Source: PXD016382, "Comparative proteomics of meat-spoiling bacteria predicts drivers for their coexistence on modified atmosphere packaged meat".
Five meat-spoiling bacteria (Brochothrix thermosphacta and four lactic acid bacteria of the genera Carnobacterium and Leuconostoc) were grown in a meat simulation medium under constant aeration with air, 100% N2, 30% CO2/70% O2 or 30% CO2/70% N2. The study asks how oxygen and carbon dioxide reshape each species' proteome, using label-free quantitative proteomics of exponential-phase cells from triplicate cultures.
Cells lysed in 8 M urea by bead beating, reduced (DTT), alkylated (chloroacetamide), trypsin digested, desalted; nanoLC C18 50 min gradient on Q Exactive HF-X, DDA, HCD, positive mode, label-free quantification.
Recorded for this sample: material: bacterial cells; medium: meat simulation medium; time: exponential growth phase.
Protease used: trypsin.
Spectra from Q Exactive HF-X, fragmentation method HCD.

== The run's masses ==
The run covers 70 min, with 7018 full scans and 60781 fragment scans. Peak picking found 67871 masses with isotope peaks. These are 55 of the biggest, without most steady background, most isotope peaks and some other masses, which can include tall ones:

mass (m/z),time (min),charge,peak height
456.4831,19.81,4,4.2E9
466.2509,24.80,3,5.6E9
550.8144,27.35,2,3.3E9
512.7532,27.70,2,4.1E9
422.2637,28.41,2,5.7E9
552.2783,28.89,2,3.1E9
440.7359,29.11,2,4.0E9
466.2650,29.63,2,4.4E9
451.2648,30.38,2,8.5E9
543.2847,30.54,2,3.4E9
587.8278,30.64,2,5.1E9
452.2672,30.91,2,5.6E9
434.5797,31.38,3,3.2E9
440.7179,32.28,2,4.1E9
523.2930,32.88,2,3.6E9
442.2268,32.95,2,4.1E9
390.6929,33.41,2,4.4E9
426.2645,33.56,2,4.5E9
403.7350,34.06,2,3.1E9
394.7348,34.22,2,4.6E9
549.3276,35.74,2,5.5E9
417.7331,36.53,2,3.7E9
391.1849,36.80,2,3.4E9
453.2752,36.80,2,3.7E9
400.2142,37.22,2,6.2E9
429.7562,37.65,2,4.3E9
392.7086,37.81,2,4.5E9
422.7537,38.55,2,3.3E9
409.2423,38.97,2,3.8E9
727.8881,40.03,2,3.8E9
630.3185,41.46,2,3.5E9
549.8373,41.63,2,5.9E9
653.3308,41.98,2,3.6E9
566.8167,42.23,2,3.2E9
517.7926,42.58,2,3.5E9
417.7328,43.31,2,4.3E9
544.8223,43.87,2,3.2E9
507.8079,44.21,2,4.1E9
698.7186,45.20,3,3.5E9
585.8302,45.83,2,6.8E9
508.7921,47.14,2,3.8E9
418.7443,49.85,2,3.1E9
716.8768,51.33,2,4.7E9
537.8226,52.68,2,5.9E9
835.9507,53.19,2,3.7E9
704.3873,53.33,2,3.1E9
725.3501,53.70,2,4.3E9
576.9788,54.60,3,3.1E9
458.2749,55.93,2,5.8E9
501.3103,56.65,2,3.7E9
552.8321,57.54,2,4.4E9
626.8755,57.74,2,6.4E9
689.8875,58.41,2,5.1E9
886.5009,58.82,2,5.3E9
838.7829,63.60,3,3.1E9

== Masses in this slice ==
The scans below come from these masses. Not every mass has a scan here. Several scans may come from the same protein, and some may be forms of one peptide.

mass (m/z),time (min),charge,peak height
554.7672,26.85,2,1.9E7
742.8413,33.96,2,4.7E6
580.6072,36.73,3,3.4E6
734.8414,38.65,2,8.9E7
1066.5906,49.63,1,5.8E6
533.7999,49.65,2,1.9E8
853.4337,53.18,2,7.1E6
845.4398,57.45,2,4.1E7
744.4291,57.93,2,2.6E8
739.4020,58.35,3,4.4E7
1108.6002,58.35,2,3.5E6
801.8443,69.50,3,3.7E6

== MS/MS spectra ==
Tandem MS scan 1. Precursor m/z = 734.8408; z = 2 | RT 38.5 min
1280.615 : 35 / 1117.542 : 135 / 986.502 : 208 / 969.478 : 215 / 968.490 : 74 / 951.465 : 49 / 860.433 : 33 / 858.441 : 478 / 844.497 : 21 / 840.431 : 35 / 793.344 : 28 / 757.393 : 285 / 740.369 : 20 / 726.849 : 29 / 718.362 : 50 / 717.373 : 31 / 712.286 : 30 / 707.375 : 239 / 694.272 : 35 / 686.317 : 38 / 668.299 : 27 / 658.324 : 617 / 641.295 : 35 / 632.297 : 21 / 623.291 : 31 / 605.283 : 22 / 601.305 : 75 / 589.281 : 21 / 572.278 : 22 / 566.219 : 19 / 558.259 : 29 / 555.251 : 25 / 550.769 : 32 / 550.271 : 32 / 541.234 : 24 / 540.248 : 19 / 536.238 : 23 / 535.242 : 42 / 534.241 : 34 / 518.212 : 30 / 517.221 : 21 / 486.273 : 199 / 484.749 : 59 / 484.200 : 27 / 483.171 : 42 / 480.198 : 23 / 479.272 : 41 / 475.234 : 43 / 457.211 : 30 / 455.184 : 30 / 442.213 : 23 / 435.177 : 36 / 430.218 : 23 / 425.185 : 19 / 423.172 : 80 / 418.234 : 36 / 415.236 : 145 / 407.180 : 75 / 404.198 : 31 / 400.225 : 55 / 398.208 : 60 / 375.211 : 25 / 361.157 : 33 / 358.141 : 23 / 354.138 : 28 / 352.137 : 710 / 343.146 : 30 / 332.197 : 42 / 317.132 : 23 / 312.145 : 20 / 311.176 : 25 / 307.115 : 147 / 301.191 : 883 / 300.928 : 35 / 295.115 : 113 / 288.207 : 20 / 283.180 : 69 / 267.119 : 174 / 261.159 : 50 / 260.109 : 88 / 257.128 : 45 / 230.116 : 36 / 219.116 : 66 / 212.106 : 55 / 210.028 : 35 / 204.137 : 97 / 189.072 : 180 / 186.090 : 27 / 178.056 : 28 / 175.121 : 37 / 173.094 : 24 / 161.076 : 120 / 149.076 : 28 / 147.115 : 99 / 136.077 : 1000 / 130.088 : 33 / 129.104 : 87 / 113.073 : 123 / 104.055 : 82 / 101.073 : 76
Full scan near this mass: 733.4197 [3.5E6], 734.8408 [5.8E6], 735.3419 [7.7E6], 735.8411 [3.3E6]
Proposed peptide: GMYMQTVGDANPGK
ID confidence: high, 99%
Protein: Malonyl CoA-acyl carrier protein transacylase (KII88_02125, A0AB35FY53)
Peak annotations: 147.115 (y1), 204.137 (y2), 301.191 (y3), 415.236 (y4), 486.273 (y5), 601.305 (y6), 658.324 (y7), 757.393 (y8), 858.441 (y9), 986.502 (y10), 1117.542 (y11), 1280.615 (y12), 189.072 (b2), 352.137 (b3), 712.286 (b6), 129.104 (y1-18), 130.088 (y1-17), 283.180 (y3-18), 398.208 (y4-17), 641.295 (y7-17), 740.369 (y8-17), 840.431 (y9-18), 968.490 (y10-18), 969.478 (y10-17), 484.749 (y10-18(2+)), 550.271 (y11-18(2+)), 632.297 (y12-17(2+)), 694.272 (b6-18), 793.344 (b7-18), 161.076 (a2), 186.090 (AN internal), 212.106 (NP internal), 230.116 (QT internal), 260.109 (MQ internal), 267.119 (MY-28 internal), 295.115 (MY internal), 343.146 (MQT-18 internal), 358.141 (GDAN internal), 361.157 (MQT internal), 423.172 (YMQ internal), 101.073 (Q immonium), 104.055 (M immonium), 136.077 (Y immonium), 550.769 (y11-18(2+) isotope)

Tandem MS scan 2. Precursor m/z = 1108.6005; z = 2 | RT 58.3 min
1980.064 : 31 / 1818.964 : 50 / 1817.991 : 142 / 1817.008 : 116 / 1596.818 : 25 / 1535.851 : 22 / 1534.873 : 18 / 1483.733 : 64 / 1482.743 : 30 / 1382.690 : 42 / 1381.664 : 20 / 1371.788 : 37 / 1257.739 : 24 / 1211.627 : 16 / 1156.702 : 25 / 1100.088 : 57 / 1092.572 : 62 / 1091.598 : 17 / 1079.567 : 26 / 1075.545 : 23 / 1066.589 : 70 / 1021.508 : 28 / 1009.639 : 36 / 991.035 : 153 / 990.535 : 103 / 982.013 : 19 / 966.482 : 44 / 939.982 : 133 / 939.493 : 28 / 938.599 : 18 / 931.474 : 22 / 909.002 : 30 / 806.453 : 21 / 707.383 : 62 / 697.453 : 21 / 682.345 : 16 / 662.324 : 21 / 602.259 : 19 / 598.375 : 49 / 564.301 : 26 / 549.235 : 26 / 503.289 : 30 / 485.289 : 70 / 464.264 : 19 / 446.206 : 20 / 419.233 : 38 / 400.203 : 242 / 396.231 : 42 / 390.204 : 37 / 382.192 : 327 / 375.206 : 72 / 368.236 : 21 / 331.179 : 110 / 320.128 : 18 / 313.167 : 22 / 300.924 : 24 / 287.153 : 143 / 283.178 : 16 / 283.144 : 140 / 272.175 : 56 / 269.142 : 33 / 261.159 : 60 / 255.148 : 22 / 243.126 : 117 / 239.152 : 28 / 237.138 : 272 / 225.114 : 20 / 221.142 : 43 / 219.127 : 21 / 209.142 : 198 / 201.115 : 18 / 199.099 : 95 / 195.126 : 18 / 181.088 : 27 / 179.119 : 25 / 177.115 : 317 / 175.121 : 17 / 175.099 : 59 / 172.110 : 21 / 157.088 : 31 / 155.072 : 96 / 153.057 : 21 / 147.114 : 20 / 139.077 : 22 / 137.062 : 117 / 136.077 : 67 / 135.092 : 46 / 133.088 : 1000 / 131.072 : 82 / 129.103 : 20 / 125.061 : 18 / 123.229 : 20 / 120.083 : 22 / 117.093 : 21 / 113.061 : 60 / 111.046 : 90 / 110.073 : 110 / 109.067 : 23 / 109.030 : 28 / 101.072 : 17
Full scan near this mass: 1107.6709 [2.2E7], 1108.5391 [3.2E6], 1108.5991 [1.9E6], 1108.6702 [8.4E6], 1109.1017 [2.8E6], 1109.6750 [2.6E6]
Proposed peptide: HVYPANYNTFAQLVIGGVPR
ID confidence: fairly high, 90%
Protein: Malonyl CoA-acyl carrier protein transacylase (KII88_02125, A0AB35FY53)
Peak annotations: 175.121 (y1), 272.175 (y2), 485.289 (y5), 598.375 (y6), 697.453 (y7), 938.599 (y9), 1009.639 (y10), 1156.702 (y11), 1257.739 (y12), 1371.788 (y13), 1534.873 (y14), 1817.008 (y17), 909.002 (y17(2+)), 1980.064 (y18), 990.535 (y18(2+)), 237.138 (b2), 400.203 (b3), 682.345 (b6), 255.148 (y2-17), 982.013 (y18-17(2+)), 219.127 (b2-18), 382.192 (b3-18), 209.142 (a2), 1100.088 (parent-17(2+)), 283.144 (PAN internal), 446.206 (YPAN internal), 101.072 (Q immonium), 110.073 (H immonium), 120.083 (F immonium), 136.077 (Y immonium), 991.035 (y18(2+) isotope)

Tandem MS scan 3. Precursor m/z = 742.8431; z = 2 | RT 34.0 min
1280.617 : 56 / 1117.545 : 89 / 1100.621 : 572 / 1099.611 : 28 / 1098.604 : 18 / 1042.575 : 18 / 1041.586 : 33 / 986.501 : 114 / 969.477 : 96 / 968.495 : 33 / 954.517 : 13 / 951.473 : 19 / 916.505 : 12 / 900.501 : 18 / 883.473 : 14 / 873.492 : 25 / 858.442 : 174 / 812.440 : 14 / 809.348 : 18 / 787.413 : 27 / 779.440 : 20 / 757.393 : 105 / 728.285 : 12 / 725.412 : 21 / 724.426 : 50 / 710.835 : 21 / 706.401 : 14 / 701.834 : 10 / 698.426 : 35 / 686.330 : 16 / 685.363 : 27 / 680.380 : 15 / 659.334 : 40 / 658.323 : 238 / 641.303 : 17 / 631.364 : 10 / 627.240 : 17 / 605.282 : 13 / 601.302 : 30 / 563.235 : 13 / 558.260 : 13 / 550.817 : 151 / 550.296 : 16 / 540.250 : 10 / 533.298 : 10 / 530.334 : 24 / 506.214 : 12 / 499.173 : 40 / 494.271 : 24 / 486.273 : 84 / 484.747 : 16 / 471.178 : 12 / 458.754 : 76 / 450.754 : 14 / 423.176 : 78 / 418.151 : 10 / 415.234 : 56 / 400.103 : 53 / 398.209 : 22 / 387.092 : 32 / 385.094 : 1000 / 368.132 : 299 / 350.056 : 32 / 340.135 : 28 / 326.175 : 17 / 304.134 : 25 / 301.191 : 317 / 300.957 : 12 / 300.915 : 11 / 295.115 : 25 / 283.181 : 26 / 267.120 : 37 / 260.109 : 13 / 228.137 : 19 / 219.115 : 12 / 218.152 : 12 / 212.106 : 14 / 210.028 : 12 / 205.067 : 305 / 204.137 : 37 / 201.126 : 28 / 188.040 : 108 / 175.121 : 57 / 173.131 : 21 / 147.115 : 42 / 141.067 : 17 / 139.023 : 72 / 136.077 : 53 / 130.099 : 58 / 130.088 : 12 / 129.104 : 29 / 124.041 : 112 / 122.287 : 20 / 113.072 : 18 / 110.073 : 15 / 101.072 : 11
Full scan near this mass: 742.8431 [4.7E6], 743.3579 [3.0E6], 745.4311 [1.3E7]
Compared with scan 1, this peptide measures about 16.00 Da heavier. Recurring here: that scan's y5, y6, y7, y8, y9, y10, y11 and y12. Shifted by that mass: scan 1's b3 to 368.132, b6 to 728.285.
Proposed peptide: GM(ox)YMQTVGDANPGK
ID confidence: fairly high, 90%
Protein: Malonyl CoA-acyl carrier protein transacylase (KII88_02125, A0AB35FY53)
Peak annotations: 147.115 (y1), 204.137 (y2), 301.191 (y3), 415.234 (y4), 486.273 (y5), 601.302 (y6), 658.323 (y7), 757.393 (y8), 858.442 (y9), 986.501 (y10), 1117.545 (y11), 1280.617 (y12), 205.067 (b2), 368.132 (b3), 499.173 (b4), 627.240 (b5), 728.285 (b6), 129.104 (y1-18), 130.088 (y1-17), 283.181 (y3-18), 398.209 (y4-17), 641.303 (y7-17), 968.495 (y10-18), 969.477 (y10-17), 484.747 (y10-18(2+)), 141.067 (b2-64), 304.134 (b3-64), 563.235 (b5-64), 809.348 (b7-18), 340.135 (a3), 471.178 (a4), 710.835 (parent-64(2+)), 423.176 (YMQ internal), 101.072 (Q immonium), 136.077 (Y immonium)

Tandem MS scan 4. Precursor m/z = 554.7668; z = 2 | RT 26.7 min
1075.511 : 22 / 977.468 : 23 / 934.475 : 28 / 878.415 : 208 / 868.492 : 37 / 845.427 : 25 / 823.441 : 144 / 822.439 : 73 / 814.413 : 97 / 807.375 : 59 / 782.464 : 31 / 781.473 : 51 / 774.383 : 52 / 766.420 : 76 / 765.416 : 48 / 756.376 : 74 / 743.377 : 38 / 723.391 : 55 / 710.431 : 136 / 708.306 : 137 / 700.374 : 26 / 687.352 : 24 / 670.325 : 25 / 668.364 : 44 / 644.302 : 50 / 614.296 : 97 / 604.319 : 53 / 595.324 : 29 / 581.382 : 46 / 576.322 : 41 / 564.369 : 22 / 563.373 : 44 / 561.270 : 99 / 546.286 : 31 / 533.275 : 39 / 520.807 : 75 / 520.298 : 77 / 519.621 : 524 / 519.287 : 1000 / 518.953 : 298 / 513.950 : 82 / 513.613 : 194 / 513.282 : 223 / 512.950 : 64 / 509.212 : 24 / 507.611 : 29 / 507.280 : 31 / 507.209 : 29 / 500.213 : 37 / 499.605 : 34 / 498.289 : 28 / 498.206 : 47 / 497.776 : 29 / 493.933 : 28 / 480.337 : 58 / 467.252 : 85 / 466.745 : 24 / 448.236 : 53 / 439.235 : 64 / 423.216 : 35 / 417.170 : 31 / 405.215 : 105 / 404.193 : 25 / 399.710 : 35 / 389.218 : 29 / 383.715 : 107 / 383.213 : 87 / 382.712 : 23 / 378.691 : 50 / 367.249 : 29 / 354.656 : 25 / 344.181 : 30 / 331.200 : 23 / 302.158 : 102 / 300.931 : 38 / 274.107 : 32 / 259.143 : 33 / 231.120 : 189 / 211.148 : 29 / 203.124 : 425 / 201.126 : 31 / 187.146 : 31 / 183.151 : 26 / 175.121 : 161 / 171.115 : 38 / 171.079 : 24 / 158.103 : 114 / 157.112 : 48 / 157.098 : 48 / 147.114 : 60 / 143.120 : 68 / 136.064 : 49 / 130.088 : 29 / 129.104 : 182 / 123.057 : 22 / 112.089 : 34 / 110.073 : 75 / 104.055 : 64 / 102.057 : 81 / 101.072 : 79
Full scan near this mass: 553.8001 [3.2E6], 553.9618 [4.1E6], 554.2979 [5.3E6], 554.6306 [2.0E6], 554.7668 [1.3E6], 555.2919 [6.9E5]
Proposed peptide: MVAVM(ox)GDNQK
ID confidence: high, 99%
Protein: Malonyl CoA-acyl carrier protein transacylase (KII88_02125, A0AB35FY53)
Peak annotations: 147.114 (y1), 389.218 (y3), 561.270 (y5), 708.306 (y6), 354.656 (y6(2+)), 807.375 (y7), 404.193 (y7(2+)), 878.415 (y8), 231.120 (b2), 302.158 (b3), 129.104 (y1-18), 130.088 (y1-17), 743.377 (y7-64), 814.413 (y8-64), 383.213 (b4-18), 203.124 (a2), 101.072 (Q immonium), 104.055 (M immonium)

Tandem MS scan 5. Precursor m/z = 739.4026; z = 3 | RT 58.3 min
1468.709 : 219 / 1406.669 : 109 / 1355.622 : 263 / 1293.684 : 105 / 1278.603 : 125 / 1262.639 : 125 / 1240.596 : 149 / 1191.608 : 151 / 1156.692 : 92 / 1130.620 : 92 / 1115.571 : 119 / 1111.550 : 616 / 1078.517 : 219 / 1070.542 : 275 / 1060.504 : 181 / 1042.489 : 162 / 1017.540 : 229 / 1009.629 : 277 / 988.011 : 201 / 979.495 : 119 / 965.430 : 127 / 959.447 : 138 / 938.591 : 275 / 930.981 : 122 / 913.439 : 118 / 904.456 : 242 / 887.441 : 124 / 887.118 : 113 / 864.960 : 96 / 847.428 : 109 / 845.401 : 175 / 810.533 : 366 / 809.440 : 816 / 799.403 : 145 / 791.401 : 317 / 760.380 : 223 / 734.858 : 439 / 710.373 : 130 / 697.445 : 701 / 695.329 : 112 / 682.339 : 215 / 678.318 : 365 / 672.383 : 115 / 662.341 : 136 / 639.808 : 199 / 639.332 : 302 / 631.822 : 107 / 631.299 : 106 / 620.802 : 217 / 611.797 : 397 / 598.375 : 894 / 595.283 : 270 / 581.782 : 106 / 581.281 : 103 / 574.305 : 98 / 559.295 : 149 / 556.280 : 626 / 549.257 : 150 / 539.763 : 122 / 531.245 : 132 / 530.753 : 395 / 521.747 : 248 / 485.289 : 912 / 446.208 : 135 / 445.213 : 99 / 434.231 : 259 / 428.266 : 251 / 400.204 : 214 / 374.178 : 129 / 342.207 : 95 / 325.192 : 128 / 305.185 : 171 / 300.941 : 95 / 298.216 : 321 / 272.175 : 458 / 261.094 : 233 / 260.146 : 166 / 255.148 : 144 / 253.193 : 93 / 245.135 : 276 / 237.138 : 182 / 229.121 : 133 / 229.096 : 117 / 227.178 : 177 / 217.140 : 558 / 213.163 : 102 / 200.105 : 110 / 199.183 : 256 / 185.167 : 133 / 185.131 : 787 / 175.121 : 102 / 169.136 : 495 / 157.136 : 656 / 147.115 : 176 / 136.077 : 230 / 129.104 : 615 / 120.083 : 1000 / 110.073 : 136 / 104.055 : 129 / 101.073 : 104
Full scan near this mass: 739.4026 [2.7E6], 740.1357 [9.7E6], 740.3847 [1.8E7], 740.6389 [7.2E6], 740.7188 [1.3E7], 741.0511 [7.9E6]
The same neutral mass as scan 2, at another charge and at about the same time. Recurring here: scan 2's y1, y2, y5, y6, y7, y9, y10 and y11.
Proposed peptide: HVYPANYNTFAQLVIGGVPR
ID confidence: high, 99%
Protein: Malonyl CoA-acyl carrier protein transacylase (KII88_02125, A0AB35FY53)
Peak annotations: 175.121 (y1), 272.175 (y2), 428.266 (y4), 485.289 (y5), 598.375 (y6), 697.445 (y7), 810.533 (y8), 938.591 (y9), 1009.629 (y10), 1156.692 (y11), 237.138 (b2), 400.204 (b3), 682.339 (b6), 845.401 (b7), 959.447 (b8), 1060.504 (b9), 530.753 (b9(2+)), 1278.603 (b11), 639.808 (b11(2+)), 1406.669 (b12), 760.380 (b13(2+)), 255.148 (y2-17), 1042.489 (b9-18), 521.747 (b9-18(2+)), 595.283 (b10-18(2+)), 631.299 (b11-17(2+)), 695.329 (b12-17(2+)), 446.208 (YPAN internal), 101.073 (Q immonium), 110.073 (H immonium), 120.083 (F immonium), 136.077 (Y immonium)

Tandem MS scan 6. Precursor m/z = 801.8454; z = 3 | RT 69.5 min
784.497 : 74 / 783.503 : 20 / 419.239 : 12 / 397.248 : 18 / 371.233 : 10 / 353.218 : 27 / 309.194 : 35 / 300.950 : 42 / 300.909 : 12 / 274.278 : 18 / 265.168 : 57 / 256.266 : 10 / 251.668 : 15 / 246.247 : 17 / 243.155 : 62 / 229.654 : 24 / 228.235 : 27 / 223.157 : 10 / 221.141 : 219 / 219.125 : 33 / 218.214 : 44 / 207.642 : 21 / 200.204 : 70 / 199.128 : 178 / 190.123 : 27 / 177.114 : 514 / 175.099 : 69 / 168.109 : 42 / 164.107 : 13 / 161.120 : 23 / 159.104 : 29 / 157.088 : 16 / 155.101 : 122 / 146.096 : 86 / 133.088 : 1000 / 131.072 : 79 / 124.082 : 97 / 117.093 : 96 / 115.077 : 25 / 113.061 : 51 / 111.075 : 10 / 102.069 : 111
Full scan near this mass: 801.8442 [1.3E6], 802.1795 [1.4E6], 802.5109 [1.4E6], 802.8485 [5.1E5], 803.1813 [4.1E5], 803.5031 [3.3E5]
Proposed peptide: no confident match

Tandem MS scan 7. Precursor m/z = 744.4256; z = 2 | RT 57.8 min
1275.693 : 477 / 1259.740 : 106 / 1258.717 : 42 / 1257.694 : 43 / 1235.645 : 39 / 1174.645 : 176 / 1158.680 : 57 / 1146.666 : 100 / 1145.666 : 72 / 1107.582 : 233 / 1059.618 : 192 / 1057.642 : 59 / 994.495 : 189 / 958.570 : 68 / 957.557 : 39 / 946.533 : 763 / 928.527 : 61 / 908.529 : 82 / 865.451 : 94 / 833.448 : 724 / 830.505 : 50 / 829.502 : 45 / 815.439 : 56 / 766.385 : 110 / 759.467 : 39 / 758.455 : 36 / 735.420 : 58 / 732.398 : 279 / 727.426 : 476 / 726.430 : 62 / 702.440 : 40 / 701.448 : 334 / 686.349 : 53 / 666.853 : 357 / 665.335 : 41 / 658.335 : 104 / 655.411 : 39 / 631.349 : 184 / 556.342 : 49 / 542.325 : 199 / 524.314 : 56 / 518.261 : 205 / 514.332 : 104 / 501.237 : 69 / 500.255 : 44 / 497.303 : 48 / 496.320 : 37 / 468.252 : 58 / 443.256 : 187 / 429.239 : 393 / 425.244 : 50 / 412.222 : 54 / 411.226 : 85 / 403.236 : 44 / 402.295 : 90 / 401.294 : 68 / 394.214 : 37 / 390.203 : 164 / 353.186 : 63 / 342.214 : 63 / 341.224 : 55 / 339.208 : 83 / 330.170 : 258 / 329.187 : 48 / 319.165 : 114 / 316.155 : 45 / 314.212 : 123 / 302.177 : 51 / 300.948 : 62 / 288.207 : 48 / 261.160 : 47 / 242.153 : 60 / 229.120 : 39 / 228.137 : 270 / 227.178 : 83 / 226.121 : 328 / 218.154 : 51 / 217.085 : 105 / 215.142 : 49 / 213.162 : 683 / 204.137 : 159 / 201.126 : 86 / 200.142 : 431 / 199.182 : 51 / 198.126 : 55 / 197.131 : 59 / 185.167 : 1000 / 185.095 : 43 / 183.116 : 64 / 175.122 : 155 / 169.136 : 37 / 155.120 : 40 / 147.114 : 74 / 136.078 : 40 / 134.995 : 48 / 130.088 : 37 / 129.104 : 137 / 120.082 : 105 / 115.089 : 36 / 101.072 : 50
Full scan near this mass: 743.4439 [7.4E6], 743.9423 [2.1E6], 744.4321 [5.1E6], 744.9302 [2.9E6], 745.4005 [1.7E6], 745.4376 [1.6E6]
Proposed peptide: LVTDILTTLQADGK
ID confidence: fairly high, 90%
Protein: Malonyl CoA-acyl carrier protein transacylase (KII88_02125, A0AB35FY53)
Peak annotations: 147.114 (y1), 204.137 (y2), 319.165 (y3), 390.203 (y4), 518.261 (y5), 631.349 (y6), 732.398 (y7), 833.448 (y8), 946.533 (y9), 1059.618 (y10), 1174.645 (y11), 1275.693 (y12), 213.162 (b2), 314.212 (b3), 429.239 (b4), 542.325 (b5), 655.411 (b6), 129.104 (y1-18), 130.088 (y1-17), 500.255 (y5-18), 501.237 (y5-17), 815.439 (y8-18), 928.527 (y9-18), 1257.694 (y12-18), 411.226 (b4-18), 524.314 (b5-18), 185.167 (a2), 514.332 (a5), 735.420 (parent-18(2+)), 183.116 (VT-18 internal), 197.131 (LT-18 internal), 199.182 (IL-28 internal), 201.126 (VT internal), 215.142 (LT internal), 217.085 (TD internal), 227.178 (IL internal), 229.120 (DI internal), 242.153 (LQ internal), 316.155 (VTD internal), 330.170 (TDI internal), 443.256 (TDIL internal), 101.072 (Q immonium)

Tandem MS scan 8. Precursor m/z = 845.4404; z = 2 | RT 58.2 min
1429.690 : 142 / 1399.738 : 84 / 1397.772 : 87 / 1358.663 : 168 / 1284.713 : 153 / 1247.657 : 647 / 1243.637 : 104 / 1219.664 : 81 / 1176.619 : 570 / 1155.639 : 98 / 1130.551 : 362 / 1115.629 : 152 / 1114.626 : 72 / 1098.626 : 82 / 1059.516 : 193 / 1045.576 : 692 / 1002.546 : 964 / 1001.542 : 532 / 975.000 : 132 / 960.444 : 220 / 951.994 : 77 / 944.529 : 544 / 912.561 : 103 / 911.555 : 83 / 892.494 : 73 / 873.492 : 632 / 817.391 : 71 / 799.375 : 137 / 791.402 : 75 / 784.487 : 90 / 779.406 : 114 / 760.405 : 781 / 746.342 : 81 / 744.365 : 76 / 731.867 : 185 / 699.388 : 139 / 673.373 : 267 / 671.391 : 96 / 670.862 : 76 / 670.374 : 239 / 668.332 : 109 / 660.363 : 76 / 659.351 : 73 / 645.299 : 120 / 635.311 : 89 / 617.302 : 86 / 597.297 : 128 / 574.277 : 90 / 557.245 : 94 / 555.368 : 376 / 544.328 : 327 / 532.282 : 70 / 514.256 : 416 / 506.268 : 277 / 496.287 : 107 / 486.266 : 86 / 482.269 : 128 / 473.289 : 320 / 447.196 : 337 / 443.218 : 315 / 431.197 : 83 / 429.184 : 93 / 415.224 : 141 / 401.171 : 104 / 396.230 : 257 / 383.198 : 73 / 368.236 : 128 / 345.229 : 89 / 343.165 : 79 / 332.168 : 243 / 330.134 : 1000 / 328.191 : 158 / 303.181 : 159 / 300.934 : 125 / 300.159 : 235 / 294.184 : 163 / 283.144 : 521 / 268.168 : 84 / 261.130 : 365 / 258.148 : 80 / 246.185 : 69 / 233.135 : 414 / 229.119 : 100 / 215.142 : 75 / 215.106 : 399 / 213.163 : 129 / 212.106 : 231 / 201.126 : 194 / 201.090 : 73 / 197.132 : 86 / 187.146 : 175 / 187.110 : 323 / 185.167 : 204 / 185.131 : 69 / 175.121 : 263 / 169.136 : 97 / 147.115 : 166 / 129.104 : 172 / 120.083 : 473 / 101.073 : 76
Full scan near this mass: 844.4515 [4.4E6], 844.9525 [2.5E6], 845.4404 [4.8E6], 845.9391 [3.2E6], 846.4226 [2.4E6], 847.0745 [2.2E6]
Proposed peptide: DVDIAMTALSEAGIQR
ID confidence: high, 99%
Protein: Malonyl CoA-acyl carrier protein transacylase (KII88_02125, A0AB35FY53)
Peak annotations: 175.121 (y1), 303.181 (y2), 473.289 (y4), 544.328 (y5), 673.373 (y6), 760.405 (y7), 873.492 (y8), 944.529 (y9), 1045.576 (y10), 1176.619 (y11), 1247.657 (y12), 215.106 (b2), 330.134 (b3), 443.218 (b4), 514.256 (b5), 645.299 (b6), 746.342 (b7), 817.391 (b8), 779.406 (y15-17(2+)), 799.375 (b8-18), 187.110 (a2), 415.224 (a4), 486.266 (a5), 617.302 (a6), 300.159 (DIA internal), 328.191 (VDI internal), 101.073 (Q immonium)
Likely co-fragmented peptide: SGFPNALPLGVEPDFK, 2+, precursor 844.45. Ions: 147.115 (y1), 294.184 (y2), 506.268 (y4), 635.311 (y5), 791.402 (y7), 1001.542 (y9), 1114.626 (y10)

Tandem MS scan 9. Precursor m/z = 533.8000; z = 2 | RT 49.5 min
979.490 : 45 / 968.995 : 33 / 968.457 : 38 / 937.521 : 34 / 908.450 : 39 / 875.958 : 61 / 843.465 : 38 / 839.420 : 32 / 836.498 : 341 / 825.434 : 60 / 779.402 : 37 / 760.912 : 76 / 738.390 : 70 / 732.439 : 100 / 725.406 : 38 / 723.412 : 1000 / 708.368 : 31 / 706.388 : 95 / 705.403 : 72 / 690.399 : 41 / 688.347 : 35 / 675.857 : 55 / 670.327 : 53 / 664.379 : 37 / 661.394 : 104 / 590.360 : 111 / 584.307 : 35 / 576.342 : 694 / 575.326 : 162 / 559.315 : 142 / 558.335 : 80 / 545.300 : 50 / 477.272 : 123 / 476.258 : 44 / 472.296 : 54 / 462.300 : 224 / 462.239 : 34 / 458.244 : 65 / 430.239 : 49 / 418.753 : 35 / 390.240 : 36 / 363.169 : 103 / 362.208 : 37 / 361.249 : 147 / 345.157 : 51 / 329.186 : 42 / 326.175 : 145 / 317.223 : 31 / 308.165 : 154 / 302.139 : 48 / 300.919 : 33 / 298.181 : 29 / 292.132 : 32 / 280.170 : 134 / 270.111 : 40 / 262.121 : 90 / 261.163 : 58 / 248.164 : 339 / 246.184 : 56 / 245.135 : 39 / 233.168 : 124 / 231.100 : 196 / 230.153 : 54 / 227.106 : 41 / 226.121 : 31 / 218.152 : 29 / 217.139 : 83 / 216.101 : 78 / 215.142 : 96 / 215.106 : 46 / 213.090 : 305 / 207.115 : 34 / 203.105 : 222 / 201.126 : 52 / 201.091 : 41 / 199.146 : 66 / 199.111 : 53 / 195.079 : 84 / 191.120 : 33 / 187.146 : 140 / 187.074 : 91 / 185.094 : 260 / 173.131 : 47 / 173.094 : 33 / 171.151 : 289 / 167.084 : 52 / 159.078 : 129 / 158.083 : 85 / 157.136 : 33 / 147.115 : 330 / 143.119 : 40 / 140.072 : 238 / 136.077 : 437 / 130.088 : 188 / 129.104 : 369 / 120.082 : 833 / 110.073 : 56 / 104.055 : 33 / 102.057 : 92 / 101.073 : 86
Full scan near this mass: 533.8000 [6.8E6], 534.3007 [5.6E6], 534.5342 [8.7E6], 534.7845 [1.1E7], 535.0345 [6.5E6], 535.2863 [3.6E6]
Proposed peptide: ETLFNTLTK
ID confidence: high, 99%
Protein: Malonyl CoA-acyl carrier protein transacylase (KII88_02125, A0AB35FY53)
Peak annotations: 147.115 (y1), 248.164 (y2), 361.249 (y3), 462.300 (y4), 576.342 (y5), 723.412 (y6), 362.208 (y6(2+)), 836.498 (y7), 418.753 (y7(2+)), 231.100 (b2), 129.104 (y1-18), 130.088 (y1-17), 230.153 (y2-18), 558.335 (y5-18), 559.315 (y5-17), 705.403 (y6-18), 706.388 (y6-17), 213.090 (b2-18), 326.175 (b3-18), 102.057 (a1), 203.105 (a2), 187.146 (TL-28 internal), 215.142 (TL internal), 216.101 (NT internal), 233.168 (LF-28 internal), 261.163 (LF internal), 262.121 (FN internal), 329.186 (NTL internal), 345.157 (FNT-18 internal), 363.169 (FNT internal), 476.258 (TLFN internal), 120.082 (F immonium)
Likely co-fragmented peptide: KAFDIYQAALSSGVK, 3+, precursor 533.30. Ions: 246.184 (y2), 390.240 (y4), 462.239 (b4), 477.272 (y5), 575.326 (b5), 590.360 (y6), 661.394 (y7), 732.439 (y8), 738.390 (b6)

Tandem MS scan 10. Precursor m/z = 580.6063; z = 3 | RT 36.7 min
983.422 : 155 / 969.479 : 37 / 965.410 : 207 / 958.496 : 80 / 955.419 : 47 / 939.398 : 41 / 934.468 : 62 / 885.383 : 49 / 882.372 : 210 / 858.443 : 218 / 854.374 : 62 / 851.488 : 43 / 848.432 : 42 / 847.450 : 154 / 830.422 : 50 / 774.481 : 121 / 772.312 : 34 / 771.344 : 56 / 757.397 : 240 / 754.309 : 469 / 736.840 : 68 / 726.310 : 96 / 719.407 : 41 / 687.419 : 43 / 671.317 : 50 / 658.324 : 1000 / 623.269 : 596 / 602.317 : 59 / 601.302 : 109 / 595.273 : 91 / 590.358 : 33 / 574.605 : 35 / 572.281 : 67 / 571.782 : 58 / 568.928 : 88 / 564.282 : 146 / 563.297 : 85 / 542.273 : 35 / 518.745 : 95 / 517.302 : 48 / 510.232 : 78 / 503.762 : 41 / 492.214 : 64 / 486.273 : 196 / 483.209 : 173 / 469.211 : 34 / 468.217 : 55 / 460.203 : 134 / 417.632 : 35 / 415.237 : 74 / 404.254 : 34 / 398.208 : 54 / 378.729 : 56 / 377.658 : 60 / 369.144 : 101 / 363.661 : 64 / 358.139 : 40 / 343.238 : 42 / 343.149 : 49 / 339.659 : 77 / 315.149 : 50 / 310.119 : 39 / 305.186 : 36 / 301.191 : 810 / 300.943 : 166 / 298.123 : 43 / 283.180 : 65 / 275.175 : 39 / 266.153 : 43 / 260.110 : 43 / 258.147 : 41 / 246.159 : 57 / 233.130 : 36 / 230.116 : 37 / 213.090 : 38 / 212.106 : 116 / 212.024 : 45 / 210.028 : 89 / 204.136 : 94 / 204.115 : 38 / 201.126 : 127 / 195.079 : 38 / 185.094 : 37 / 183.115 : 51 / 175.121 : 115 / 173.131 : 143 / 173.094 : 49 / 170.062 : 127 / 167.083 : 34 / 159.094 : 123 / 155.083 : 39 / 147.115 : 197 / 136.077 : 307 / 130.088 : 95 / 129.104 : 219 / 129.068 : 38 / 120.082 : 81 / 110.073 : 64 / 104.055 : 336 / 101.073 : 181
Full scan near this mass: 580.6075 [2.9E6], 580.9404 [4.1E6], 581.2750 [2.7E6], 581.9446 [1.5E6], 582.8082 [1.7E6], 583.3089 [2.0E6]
Against scan 1, the neutral mass is about 271.13 Da heavier. Shared peaks include scan 1's y2, y3, y4, y5, y6, y7, y8 and y9. Shifted by that mass: that scan's b2 to 460.203 (b4 here), b3 to 623.269 (b5 here), b6 to 983.422 (b8 here).
Proposed peptide: DRGMYMQTVGDANPGK
ID confidence: high, 99%
Protein: Malonyl CoA-acyl carrier protein transacylase (KII88_02125, A0AB35FY53)
Peak annotations: 147.115 (y1), 204.136 (y2), 301.191 (y3), 415.237 (y4), 486.273 (y5), 601.302 (y6), 658.324 (y7), 757.397 (y8), 858.443 (y9), 460.203 (b4), 623.269 (b5), 754.309 (b6), 377.658 (b6(2+)), 882.372 (b7), 983.422 (b8), 492.214 (b8(2+)), 129.104 (y1-18), 130.088 (y1-17), 283.180 (y3-18), 398.208 (y4-17), 969.479 (y10-17), 369.144 (b6-17(2+)), 965.410 (b8-18), 483.209 (b8-18(2+)), 595.273 (a5), 854.374 (a7), 955.419 (a8), 574.605 (parent-18(3+)), 155.083 (PG internal), 173.131 (TV-28 internal), 183.115 (TV-18 internal), 201.126 (TV internal), 212.106 (NP internal), 230.116 (QT internal), 258.147 (TVG internal), 260.110 (MQ internal), 358.139 (GDAN internal), 101.073 (Q immonium), 104.055 (M immonium), 136.077 (Y immonium)

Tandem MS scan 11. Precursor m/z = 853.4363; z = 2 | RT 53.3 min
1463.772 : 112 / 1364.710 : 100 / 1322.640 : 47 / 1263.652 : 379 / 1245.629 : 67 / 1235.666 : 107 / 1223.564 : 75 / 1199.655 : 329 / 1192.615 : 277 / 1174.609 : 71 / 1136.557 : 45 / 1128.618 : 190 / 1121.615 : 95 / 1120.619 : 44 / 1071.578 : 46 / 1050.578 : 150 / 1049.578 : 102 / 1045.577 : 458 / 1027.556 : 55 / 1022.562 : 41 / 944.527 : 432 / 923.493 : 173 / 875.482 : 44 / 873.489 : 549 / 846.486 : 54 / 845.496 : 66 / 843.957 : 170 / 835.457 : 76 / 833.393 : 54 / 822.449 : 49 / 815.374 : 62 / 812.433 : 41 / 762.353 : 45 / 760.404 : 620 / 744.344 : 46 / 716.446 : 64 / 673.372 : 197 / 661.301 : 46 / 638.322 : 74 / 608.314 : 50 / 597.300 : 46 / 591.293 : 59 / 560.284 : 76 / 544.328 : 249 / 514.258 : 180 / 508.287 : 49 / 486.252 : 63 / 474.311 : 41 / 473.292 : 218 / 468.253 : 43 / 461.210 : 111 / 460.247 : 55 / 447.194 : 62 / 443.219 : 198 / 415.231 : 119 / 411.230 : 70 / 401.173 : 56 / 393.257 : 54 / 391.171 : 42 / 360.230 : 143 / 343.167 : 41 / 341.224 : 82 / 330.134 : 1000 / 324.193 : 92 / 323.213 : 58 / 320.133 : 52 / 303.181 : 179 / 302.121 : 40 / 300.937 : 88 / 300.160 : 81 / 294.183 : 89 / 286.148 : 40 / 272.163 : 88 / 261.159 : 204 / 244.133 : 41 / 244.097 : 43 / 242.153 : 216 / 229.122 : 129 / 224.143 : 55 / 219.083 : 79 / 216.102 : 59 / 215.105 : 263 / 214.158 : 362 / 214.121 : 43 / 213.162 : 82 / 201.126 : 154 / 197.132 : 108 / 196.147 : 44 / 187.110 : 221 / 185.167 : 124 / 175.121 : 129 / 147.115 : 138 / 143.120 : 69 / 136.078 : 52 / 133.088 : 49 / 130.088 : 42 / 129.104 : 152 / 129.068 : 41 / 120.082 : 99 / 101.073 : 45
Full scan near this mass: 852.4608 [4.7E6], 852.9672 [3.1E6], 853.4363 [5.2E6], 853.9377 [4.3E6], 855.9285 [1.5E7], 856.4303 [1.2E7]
Compared with scan 8, this peptide measures about 15.99 Da heavier. The peaks in common include that scan's y2, y4, y5, y6, y7, y8, y9 and y10. Shifted by that mass: that scan's b6 to 661.301, y11 to 1192.615, y12 to 1263.652.
Proposed peptide: DVDIAM(ox)TALSEAGIQR
ID confidence: high, 99%
Protein: Malonyl CoA-acyl carrier protein transacylase (KII88_02125, A0AB35FY53)
Peak annotations: 175.121 (y1), 303.181 (y2), 473.292 (y4), 544.328 (y5), 673.372 (y6), 760.404 (y7), 873.489 (y8), 944.527 (y9), 1045.577 (y10), 1192.615 (y11), 1263.652 (y12), 215.105 (b2), 330.134 (b3), 443.219 (b4), 514.258 (b5), 661.301 (b6), 1128.618 (y11-64), 1174.609 (y11-18), 1199.655 (y12-64), 597.300 (b6-64), 815.374 (b8-18), 187.110 (a2), 129.068 (AG internal), 201.126 (LS internal), 219.083 (AM(ox) internal), 229.122 (DI internal), 272.163 (ALS internal), 300.160 (DIA internal), 302.121 (AM(ox)T-18 internal), 320.133 (AM(ox)T internal), 391.171 (AM(ox)TA internal), 447.194 (DIAM(ox) internal), 101.073 (Q immonium)
Likely co-fragmented peptide: QIVENAGFEGSVIVNK, 2+, precursor 852.46. Ions: 147.115 (y1), 242.153 (b2), 261.159 (y2), 341.224 (b3), 360.230 (y3), 1049.578 (y10), 1120.619 (y11)

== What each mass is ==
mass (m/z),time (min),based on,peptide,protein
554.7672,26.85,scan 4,MVAVM(ox)GDNQK,Malonyl CoA-acyl carrier protein transacylase (A0AB35FY53)
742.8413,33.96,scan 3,GM(ox)YMQTVGDANPGK,Malonyl CoA-acyl carrier protein transacylase (A0AB35FY53)
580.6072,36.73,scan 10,DRGMYMQTVGDANPGK,Malonyl CoA-acyl carrier protein transacylase (A0AB35FY53)
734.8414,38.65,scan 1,GMYMQTVGDANPGK,Malonyl CoA-acyl carrier protein transacylase (A0AB35FY53)
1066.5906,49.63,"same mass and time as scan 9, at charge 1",ETLFNTLTK,Malonyl CoA-acyl carrier protein transacylase (A0AB35FY53)
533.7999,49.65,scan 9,ETLFNTLTK,Malonyl CoA-acyl carrier protein transacylase (A0AB35FY53)
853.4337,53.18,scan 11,DVDIAM(ox)TALSEAGIQR,Malonyl CoA-acyl carrier protein transacylase (A0AB35FY53)
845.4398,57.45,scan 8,DVDIAMTALSEAGIQR,Malonyl CoA-acyl carrier protein transacylase (A0AB35FY53)
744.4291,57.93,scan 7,LVTDILTTLQADGK,Malonyl CoA-acyl carrier protein transacylase (A0AB35FY53)
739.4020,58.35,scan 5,HVYPANYNTFAQLVIGGVPR,Malonyl CoA-acyl carrier protein transacylase (A0AB35FY53)
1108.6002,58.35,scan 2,HVYPANYNTFAQLVIGGVPR,Malonyl CoA-acyl carrier protein transacylase (A0AB35FY53)
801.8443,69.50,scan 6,no label,-

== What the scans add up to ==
- Scans 1, 2, 3, 4, 5, 7, 8, 9, 10 and 11: 7 peptides of Malonyl CoA-acyl carrier protein transacylase (KII88_02125, A0AB35FY53). These scans cover residues 112-187 and 237-245 of its 314 residues.